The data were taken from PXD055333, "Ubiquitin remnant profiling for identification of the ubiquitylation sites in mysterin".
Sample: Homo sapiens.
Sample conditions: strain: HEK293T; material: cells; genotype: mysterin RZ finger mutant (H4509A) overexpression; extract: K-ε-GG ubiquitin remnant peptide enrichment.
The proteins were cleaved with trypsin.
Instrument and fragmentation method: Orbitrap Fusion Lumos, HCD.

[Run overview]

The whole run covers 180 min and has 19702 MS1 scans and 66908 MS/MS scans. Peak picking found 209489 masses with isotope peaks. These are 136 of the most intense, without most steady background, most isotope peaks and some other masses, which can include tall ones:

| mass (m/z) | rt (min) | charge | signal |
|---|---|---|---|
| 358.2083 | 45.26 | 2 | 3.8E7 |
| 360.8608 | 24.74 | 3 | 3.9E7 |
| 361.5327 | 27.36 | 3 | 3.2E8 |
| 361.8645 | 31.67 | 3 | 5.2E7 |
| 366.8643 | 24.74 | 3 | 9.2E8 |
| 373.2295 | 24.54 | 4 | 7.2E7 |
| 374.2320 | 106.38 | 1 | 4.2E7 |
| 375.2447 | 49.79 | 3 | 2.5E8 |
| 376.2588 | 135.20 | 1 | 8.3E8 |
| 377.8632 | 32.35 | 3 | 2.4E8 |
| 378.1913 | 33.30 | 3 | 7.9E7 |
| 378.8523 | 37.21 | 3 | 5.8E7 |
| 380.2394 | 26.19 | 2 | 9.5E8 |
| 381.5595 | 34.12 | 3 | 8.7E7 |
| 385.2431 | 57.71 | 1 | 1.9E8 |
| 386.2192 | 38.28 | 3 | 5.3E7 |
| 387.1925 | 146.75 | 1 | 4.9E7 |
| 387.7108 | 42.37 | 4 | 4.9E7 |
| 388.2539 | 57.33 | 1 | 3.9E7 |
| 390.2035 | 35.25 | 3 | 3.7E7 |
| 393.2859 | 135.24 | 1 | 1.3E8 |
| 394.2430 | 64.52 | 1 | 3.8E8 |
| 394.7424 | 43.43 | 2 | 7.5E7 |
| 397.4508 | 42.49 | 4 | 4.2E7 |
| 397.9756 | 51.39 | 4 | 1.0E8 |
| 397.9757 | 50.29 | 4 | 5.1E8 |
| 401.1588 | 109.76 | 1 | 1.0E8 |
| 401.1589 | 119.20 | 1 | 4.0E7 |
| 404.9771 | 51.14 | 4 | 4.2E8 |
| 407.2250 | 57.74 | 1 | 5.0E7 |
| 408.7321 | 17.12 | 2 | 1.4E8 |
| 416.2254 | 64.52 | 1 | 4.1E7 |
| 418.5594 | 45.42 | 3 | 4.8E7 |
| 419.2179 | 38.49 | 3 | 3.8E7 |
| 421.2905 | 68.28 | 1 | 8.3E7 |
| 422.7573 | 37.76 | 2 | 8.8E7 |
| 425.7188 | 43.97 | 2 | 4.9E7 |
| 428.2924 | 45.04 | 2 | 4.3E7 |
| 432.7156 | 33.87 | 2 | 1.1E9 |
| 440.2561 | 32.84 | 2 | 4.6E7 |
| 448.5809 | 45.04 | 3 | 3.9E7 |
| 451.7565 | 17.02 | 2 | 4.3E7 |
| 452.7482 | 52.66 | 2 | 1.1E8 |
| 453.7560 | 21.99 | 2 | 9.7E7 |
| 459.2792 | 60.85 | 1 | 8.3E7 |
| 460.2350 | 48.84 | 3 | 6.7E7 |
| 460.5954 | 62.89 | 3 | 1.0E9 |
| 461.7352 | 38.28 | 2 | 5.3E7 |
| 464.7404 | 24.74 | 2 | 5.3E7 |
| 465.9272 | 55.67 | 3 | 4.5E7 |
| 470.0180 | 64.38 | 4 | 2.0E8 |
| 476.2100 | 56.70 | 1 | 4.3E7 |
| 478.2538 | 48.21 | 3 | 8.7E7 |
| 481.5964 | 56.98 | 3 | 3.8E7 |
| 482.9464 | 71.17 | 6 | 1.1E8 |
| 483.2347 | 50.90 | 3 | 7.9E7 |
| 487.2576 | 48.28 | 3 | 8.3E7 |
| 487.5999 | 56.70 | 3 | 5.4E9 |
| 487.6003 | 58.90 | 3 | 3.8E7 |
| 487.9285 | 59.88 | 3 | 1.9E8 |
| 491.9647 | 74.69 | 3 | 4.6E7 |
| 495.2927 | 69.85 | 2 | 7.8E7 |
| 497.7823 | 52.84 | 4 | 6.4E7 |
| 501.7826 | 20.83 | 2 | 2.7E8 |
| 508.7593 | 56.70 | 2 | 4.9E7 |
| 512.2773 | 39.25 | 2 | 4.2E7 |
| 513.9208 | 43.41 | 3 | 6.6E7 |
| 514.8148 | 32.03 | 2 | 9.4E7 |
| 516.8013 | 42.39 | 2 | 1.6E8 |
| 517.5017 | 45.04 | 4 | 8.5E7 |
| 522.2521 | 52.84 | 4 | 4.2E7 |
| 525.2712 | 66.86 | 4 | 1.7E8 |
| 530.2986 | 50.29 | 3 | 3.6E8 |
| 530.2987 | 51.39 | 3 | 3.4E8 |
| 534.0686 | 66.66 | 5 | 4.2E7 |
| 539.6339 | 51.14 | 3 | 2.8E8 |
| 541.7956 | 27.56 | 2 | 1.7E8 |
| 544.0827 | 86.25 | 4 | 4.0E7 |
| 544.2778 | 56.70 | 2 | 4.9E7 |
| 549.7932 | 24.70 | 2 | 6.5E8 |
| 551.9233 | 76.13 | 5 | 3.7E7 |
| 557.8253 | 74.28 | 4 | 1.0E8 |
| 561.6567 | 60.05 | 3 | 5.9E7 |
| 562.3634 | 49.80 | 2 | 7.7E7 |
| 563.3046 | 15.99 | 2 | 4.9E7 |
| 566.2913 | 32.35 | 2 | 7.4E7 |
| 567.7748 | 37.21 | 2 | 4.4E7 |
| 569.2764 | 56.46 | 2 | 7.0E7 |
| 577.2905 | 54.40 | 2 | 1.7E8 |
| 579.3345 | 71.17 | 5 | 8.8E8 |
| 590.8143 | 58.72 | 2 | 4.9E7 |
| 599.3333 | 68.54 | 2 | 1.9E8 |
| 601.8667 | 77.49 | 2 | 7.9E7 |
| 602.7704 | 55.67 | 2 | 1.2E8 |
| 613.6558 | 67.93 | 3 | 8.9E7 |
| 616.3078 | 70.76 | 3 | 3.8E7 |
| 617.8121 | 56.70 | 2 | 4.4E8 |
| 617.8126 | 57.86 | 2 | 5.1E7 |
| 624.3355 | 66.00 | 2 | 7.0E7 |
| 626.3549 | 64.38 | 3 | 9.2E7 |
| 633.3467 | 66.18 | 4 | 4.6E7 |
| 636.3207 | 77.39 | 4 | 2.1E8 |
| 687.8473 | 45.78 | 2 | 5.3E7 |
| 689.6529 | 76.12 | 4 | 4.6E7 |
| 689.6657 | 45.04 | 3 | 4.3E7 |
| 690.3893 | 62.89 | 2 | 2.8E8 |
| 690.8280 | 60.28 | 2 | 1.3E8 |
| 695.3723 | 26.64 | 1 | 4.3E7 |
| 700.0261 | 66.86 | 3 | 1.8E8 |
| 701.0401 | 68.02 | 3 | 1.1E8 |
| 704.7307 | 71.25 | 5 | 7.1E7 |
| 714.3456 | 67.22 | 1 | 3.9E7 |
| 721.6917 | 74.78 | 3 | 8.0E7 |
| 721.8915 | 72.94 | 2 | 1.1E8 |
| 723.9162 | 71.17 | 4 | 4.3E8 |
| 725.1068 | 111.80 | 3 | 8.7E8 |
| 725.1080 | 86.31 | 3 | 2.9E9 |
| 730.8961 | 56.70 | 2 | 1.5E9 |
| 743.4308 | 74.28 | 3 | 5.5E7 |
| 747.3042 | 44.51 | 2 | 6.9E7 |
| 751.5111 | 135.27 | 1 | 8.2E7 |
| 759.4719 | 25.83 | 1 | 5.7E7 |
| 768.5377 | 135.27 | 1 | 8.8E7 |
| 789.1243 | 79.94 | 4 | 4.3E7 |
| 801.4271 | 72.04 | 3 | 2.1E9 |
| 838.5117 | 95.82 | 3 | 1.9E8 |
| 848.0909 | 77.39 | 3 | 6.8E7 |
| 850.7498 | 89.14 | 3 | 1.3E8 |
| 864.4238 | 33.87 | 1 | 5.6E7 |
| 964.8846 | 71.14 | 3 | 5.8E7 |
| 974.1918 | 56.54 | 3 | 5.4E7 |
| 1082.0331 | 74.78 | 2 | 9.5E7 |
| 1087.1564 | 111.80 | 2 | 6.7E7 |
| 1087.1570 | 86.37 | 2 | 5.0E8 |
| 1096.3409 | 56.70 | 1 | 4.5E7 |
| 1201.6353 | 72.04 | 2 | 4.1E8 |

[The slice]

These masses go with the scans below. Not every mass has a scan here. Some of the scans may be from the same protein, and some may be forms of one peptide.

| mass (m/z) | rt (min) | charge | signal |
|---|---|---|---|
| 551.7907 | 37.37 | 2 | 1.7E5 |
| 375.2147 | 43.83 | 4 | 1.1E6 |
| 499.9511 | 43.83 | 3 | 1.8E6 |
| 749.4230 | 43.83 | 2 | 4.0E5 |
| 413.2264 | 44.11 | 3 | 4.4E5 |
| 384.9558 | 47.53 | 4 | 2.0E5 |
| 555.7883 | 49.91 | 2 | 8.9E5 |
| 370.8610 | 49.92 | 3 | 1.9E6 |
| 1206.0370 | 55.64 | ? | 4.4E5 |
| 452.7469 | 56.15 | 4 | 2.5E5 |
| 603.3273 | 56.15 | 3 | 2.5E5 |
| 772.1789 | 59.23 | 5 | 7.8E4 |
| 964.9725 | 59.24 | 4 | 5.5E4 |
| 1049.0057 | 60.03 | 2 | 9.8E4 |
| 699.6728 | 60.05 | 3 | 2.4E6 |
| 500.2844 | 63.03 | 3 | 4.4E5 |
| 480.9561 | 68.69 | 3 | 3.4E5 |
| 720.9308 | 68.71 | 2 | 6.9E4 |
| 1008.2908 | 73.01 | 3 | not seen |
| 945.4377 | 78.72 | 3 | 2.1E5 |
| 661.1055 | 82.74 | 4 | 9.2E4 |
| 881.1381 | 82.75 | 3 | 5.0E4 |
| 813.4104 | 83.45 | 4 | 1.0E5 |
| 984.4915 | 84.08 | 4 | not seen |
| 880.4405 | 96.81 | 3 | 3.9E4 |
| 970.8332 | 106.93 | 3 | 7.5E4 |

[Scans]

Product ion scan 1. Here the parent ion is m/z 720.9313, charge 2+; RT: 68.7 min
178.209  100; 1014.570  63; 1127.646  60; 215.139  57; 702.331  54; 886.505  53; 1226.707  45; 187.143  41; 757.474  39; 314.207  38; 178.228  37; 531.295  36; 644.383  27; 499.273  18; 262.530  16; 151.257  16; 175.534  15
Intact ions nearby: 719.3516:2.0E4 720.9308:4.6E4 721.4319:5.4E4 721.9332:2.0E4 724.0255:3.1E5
Peak assignments: y4 (531.295), y5 (644.383), y6 (757.474), y7 (886.505), y8 (1014.570), y9 (1127.646), y10 (1226.707), b2 (215.139), b3 (314.207), y8-NH3++ (499.273), a2 (187.143)
Top hit: TIVLQEIIGK(+114.04)GR
Chance of being right: 99%
Could also be: none found

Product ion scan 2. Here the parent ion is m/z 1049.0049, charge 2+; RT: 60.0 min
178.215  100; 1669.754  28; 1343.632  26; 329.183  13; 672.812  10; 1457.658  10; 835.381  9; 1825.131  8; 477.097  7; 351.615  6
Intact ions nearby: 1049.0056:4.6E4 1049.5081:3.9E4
Peak assignments: y9 (1343.632), y12 (1669.754), y12++ (835.381), b3 (329.183)
Top hit: LSQVPDNPPDYQK(+114.04)YYR
Chance of being right: 90%
Could also be: none found

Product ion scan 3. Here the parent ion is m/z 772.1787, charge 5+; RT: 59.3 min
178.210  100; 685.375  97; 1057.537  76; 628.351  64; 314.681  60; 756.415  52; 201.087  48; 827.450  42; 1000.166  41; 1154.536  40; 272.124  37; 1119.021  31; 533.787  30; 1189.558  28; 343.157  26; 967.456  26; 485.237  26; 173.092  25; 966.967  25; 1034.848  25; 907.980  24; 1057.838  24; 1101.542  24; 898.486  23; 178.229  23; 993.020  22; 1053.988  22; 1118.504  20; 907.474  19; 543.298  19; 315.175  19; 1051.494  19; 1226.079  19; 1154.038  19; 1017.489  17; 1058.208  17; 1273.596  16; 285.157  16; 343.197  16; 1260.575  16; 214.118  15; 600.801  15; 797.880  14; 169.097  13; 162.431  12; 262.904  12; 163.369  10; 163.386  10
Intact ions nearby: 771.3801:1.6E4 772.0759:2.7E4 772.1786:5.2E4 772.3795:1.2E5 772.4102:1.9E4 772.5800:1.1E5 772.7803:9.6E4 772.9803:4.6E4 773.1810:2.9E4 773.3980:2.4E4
Peak assignments: y5 (628.351), y5++ (314.681), y6 (685.375), y6++ (343.197), y7 (756.415), y8 (827.450), y9 (898.486), y11++ (533.787), y29+++ (1000.166), y31+++ (1057.537), b2 (201.087), b3 (272.124), b4 (343.157), b6 (485.237), a2 (173.092), internal PA (169.097), internal AAA (214.118), internal AAAA (285.157)
Top hit: AEAAAAAMATPARPGEAEDAAERPLQDEPAAAAGPGK(+114.04)GR
Chance of being right: 90%
Could also be: none found

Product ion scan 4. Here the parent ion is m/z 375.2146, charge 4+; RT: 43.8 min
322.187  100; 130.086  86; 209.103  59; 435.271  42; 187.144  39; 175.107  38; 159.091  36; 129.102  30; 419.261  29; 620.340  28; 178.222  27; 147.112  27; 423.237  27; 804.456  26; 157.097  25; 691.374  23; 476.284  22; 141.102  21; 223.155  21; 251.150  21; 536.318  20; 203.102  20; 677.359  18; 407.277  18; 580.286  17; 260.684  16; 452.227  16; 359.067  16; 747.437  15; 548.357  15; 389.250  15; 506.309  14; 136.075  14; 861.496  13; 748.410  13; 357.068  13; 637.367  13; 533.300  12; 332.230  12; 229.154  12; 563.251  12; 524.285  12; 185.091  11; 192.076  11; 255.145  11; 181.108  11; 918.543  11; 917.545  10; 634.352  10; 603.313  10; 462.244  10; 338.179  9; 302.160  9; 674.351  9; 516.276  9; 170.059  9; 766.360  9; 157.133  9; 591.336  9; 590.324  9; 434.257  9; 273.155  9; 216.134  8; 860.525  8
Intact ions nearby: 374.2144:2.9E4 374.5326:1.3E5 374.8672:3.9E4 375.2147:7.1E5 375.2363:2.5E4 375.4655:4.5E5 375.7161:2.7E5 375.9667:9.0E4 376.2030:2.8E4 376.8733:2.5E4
Peak assignments: y1 (147.112), y2 (389.250), y3 (476.284), y4 (590.324), y5 (677.359), y7 (861.496), b2 (203.102), b5 (524.285), b6 (637.367), y1-H2O (129.102), y1-NH3 (130.086), b2-H2O (185.091), a2 (175.107), internal LAH (322.187), internal TLAH (423.237), internal LAHI (435.271)
Top hit: TTLAHIIASNSK(+114.04)K
Chance of being right: 99%
Could also be: none found

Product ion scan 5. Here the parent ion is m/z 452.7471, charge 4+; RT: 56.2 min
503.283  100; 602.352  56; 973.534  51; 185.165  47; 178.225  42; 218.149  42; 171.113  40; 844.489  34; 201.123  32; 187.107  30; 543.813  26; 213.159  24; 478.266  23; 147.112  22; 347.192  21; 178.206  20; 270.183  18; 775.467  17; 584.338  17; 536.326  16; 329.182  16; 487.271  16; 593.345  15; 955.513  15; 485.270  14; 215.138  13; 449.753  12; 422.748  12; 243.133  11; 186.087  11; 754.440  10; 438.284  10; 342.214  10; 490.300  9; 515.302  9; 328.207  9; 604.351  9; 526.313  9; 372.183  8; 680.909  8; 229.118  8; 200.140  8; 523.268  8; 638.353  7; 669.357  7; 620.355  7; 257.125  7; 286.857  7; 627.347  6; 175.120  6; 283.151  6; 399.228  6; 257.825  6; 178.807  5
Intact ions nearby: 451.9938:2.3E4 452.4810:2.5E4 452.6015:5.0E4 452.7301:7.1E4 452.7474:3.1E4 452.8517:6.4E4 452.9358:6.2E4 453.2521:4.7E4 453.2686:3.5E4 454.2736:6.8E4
Peak assignments: y1 (147.112), y5 (602.352), y6 (844.489), y6++ (422.748), y7 (973.534), y7++ (487.271), y8++ (543.813), y5-H2O (584.338), y7-H2O (955.513), y7-H2O++ (478.266), internal LEK(+114.04) (485.270)
Top hit: TSNKFGSLEK(+114.04)RTPTK
Chance of being right: 90%
Could also be: none found

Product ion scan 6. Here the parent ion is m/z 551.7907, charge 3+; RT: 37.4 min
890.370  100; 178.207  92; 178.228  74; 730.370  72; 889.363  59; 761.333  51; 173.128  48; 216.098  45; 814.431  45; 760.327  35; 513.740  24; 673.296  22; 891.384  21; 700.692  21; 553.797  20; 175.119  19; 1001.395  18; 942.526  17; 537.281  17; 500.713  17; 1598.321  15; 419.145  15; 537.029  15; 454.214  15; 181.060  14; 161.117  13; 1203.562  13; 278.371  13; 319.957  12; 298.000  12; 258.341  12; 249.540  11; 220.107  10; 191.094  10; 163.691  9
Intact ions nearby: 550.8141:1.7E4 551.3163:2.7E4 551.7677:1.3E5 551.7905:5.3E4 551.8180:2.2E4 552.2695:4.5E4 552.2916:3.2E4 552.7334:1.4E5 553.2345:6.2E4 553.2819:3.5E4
Peak assignments: no assignments
Top hit: no reliable match

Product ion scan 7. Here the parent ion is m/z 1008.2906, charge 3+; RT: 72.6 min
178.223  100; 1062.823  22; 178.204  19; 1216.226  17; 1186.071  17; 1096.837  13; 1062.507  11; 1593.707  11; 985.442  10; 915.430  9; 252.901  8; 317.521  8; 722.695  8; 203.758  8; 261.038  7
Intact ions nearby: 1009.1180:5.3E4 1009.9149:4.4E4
Peak assignments: no assignments
Top hit: unassigned

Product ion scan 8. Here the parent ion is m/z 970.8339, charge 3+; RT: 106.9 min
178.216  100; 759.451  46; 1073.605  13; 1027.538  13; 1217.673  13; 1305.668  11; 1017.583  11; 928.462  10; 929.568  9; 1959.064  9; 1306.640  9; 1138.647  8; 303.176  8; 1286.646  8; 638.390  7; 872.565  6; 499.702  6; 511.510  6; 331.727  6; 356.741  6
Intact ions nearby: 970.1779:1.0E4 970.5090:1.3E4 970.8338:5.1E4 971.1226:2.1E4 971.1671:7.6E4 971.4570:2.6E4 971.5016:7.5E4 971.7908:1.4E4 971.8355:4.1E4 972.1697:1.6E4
Peak assignments: y2 (303.176), y6 (759.451), y8 (929.568), y10 (1073.605), y12 (1217.673), b7 (928.462), b8 (1027.538)
Top hit: DK(+114.04)TLQDLVYDLSTSGSGSGLPLFVQR
Chance of being right: 90%
Could also be: none found

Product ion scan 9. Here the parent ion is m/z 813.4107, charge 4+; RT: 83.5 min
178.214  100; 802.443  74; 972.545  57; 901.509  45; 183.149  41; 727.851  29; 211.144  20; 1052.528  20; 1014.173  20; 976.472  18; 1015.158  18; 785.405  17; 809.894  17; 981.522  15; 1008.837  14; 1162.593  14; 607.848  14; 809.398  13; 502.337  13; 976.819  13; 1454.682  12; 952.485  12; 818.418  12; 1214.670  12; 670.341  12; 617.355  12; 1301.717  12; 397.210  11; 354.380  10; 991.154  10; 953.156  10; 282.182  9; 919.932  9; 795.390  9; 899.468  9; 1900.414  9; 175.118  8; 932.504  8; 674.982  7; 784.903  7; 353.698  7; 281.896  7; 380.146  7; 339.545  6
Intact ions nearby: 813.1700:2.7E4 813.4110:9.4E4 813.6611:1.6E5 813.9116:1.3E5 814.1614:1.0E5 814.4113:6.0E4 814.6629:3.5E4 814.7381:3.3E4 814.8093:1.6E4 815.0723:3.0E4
Peak assignments: y1 (175.118), y4 (502.337), y5 (617.355), y7 (802.443), y8 (901.509), y9 (972.545), y10 (1214.670), y10++ (607.848), y11 (1301.717), y26+++ (1014.173), b2 (211.144), b3 (282.182), b4 (397.210), b7 (785.405), b12++ (670.341), b13 (1454.682), b13++ (727.851), b14++ (809.398), a2 (183.149), b14++ 13C (809.894)
Top hit: PLADTMRPDTLQDYFGQSK(+114.04)AVGQDTLLR
Chance of being right: 99%
Could also be: none found

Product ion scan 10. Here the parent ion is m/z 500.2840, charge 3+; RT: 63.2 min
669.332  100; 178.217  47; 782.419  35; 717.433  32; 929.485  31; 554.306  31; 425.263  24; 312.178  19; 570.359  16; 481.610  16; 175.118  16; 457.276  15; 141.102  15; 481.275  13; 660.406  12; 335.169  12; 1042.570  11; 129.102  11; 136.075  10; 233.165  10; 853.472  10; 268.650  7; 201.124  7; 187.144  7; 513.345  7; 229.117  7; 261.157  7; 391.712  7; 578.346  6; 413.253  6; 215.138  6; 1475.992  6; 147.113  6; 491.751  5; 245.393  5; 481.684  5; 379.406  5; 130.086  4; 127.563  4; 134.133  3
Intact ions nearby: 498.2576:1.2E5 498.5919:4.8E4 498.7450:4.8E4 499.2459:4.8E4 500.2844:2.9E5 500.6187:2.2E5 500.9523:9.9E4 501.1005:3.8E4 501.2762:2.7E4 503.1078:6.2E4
Peak assignments: y1 (175.118), y2 (312.178), y3 (425.263), y4 (554.306), y5 (669.332), y5++ (335.169), y6 (782.419), y6++ (391.712), y7 (929.485), y8 (1042.570), b3 (457.276), b4 (570.359), b5 (717.433), y4-H2O++ (268.650), internal TI-CO (187.144), internal ID-CO (201.124), internal TI (215.138), internal ID (229.117)
Top hit: K(+114.04)TILFIDEIHR
Chance of being right: 99%
Could also be: none found

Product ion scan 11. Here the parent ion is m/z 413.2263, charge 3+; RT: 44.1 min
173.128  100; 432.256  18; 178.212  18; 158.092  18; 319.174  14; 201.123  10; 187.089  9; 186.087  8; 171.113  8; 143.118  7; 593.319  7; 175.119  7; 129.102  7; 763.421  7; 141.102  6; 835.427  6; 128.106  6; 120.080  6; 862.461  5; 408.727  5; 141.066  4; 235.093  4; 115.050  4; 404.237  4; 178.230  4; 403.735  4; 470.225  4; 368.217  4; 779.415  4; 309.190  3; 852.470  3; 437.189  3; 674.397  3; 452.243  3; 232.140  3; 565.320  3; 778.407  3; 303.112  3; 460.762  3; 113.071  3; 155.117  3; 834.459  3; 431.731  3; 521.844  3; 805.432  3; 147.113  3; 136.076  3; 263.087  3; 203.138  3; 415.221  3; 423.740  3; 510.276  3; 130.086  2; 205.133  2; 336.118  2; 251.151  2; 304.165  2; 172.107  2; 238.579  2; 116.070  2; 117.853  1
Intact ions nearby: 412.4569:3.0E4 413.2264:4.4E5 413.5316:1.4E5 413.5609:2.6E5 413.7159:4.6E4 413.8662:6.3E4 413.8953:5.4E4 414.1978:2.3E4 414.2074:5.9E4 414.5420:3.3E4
Peak assignments: no assignments
Top hit: unknown

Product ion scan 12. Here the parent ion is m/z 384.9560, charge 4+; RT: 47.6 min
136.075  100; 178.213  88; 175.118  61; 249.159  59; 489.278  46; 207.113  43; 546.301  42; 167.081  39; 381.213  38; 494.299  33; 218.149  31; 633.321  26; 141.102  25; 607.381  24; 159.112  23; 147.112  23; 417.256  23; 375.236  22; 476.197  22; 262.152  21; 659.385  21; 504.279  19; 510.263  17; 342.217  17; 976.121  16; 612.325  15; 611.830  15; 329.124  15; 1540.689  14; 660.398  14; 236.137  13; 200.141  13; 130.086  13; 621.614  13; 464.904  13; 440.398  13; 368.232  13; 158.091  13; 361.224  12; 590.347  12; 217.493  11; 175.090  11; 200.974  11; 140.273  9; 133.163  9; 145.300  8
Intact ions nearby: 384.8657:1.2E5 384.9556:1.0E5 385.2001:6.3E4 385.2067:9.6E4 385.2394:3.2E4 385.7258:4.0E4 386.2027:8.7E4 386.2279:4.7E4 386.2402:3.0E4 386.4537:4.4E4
Peak assignments: no assignments
Top hit: unknown

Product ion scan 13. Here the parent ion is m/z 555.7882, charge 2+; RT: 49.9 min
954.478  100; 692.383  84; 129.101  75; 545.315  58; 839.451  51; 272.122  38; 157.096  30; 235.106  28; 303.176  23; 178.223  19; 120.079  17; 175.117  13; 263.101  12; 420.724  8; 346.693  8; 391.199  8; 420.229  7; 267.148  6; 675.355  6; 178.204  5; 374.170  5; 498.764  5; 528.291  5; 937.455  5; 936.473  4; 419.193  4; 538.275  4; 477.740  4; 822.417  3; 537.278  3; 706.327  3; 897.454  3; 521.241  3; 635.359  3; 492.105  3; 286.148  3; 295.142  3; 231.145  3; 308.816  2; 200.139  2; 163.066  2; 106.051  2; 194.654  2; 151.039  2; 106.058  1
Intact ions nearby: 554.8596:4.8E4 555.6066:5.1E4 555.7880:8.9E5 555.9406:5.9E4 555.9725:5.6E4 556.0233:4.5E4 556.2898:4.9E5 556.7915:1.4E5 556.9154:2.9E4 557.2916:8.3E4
Peak assignments: y1 (175.117), y2 (303.176), y3 (545.315), y4 (692.383), y4++ (346.693), y5 (839.451), y5++ (420.229), y6 (954.478), y6++ (477.740), b2 (157.096), b3 (272.122), b4 (419.193), b7 (936.473), y2-NH3 (286.148), y3-NH3 (528.291), y4-NH3 (675.355), y5-NH3 (822.417), y6-NH3 (937.455), a2 (129.101), a4 (391.199), internal DF-CO (235.106), internal DF (263.101), internal FF-CO (267.148), internal FF (295.142), internal FFK(+114.04) (537.278), immonium F (120.079)
Top hit: GVDFFK(+114.04)QR
Chance of being right: 99%
Could also be: none found

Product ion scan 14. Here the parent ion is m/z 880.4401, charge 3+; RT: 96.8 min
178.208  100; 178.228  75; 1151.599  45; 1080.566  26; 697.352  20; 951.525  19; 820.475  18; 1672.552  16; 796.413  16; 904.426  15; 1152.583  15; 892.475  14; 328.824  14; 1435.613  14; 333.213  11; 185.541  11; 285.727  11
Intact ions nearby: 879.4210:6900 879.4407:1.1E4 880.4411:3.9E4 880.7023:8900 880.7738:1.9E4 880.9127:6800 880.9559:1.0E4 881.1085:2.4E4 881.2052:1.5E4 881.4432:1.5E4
Peak assignments: y3 (333.213), y8 (820.475), y9 (951.525), y10 (1080.566), y11 (1151.599), b7 (904.426)
Top hit: LSDSQK(+114.04)MPTSWLAEMTSSVISVK
Chance of being right: 90%
Could also be: none found

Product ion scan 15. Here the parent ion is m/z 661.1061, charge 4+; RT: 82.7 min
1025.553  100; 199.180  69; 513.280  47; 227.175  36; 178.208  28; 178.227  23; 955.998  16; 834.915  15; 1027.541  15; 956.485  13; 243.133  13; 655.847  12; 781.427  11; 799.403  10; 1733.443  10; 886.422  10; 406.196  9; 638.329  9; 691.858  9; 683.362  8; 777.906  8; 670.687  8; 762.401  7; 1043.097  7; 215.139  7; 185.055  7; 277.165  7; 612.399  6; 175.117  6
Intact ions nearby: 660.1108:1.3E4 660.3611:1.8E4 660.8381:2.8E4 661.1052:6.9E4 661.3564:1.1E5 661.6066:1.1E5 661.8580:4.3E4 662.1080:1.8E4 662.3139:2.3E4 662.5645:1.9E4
Peak assignments: y1 (175.117), y6 (781.427), y8 (1025.553), y8++ (513.280), y11++ (655.847), y14++ (799.403), y15++ (834.915), y16++ (955.998), y17+++ (670.687), b2 (227.175), a2 (199.180), internal LE-CO (215.139), internal LE (243.133), internal LEY (406.196)
Top hit: LILEYVK(+114.04)ASEAGEVPFNHEILR
Chance of being right: 90%
Could also be: none found

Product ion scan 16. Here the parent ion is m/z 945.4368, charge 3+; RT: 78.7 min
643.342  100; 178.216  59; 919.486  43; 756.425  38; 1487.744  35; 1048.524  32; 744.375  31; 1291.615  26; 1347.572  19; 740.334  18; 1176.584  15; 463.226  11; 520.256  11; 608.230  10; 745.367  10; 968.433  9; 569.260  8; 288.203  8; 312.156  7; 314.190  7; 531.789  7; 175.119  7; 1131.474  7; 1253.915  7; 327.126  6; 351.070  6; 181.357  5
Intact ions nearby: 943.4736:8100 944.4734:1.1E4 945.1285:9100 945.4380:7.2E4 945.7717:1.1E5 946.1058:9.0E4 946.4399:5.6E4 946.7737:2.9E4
Peak assignments: y1 (175.119), y2 (288.203), y5 (643.342), y6 (756.425), y7 (919.486), y8 (1048.524), y9 (1176.584), y10 (1291.615), y12 (1487.744), y12++ (744.375), b3 (463.226), b5 (740.334), b7 (968.433), b8 (1131.474), b10 (1347.572), internal PVD (312.156), internal PVDQE (569.260)
Top hit: GYK(+114.04)YNPMYSEPVDQEYLPEELR
Chance of being right: 99%
Could also be: none found

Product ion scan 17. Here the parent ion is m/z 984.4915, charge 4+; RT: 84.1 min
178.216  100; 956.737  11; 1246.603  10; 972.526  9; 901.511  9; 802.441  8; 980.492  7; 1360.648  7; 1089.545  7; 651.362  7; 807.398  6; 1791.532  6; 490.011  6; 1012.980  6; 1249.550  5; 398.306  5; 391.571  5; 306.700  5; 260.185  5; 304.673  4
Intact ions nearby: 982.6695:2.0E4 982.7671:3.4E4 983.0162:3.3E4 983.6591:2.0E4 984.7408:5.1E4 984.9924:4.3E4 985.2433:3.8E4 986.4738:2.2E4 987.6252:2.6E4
Peak assignments: y7 (802.441), y8 (901.511), y11++ (651.362), y33++++ (956.737)
Top hit: (-17.03)-QM(+15.99)LQGKPLADTMRPDTLQDYFGQSK(+114.04)AVGQDTLLR
Chance of being right: 20%
Could also be: (-17.03)-QMLQGKPLADTM(+15.99)RPDTLQDYFGQSK(+114.04)AVGQDTLLR (prob. 20%); (-17.03)-QM(+15.99)LQGK(+114.04)PLADTMRPDTLQDYFGQSKAVGQDTLLR (prob. 15%)
These differ only in where the modification sits.

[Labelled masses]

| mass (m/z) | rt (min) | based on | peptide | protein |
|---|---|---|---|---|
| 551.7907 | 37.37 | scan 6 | unknown | - |
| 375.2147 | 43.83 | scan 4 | TTLAHIIASNSK(+114.04)K | WRNIP1 |
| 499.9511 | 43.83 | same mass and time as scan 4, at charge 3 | TTLAHIIASNSK(+114.04)K | WRNIP1 |
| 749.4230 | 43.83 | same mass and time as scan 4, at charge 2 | TTLAHIIASNSK(+114.04)K | WRNIP1 |
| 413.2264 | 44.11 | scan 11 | unknown | - |
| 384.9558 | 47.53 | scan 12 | unknown | - |
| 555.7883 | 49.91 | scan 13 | GVDFFK(+114.04)QR | WRNIP1 |
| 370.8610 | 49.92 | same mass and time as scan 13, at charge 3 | GVDFFK(+114.04)QR | WRNIP1 |
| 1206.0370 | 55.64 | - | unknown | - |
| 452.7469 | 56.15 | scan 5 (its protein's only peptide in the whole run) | TSNKFGSLEK(+114.04)RTPTK | KIF14 (rests on one peptide) |
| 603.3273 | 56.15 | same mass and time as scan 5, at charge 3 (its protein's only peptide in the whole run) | TSNKFGSLEK(+114.04)RTPTK | KIF14 (rests on one peptide) |
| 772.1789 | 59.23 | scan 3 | AEAAAAAMATPARPGEAEDAAERPLQDEPAAAAGPGK(+114.04)GR | ZCCHC3 |
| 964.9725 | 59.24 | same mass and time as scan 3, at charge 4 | AEAAAAAMATPARPGEAEDAAERPLQDEPAAAAGPGK(+114.04)GR | ZCCHC3 |
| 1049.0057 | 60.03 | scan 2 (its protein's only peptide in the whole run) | LSQVPDNPPDYQK(+114.04)YYR | LSS (rests on one peptide) |
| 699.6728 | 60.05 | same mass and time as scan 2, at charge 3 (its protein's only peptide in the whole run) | LSQVPDNPPDYQK(+114.04)YYR | LSS (rests on one peptide) |
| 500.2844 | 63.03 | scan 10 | K(+114.04)TILFIDEIHR | WRNIP1 |
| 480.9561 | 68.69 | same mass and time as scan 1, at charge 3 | TIVLQEIIGK(+114.04)GR | ACVR1B |
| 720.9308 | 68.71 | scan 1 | TIVLQEIIGK(+114.04)GR | ACVR1B |
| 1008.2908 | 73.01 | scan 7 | unknown | - |
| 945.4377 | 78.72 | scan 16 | GYK(+114.04)YNPMYSEPVDQEYLPEELR | WRNIP1 |
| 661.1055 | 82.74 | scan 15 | LILEYVK(+114.04)ASEAGEVPFNHEILR | COPS6 |
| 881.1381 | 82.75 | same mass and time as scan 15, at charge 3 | LILEYVK(+114.04)ASEAGEVPFNHEILR | COPS6 |
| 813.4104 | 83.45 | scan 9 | PLADTMRPDTLQDYFGQSK(+114.04)AVGQDTLLR | WRNIP1 |
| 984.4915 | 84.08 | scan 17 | (-17.03)-QM(+15.99)LQGKPLADTMRPDTLQDYFGQSK(+114.04)AVGQDTLLR (only a guess) | WRNIP1, if the peptide is right |
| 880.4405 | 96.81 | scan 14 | LSDSQK(+114.04)MPTSWLAEMTSSVISVK | CXADR |
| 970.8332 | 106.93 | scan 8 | DK(+114.04)TLQDLVYDLSTSGSGSGLPLFVQR | ACVR1B |

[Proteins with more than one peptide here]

- Scans 1 and 8: 2 peptides of Activin receptor type-1B (ACVR1B, P36896). These scans cover residues 176-201 and 206-217 of its 505 residues.
- Scans 4, 9, 10, 13 and 16: 5 peptides of ATPase WRNIP1 (WRNIP1, Q96S55). These scans cover residues 226-253, 275-287, 322-332 and 634-663 of its 665 residues. Scan 17 may belong here too.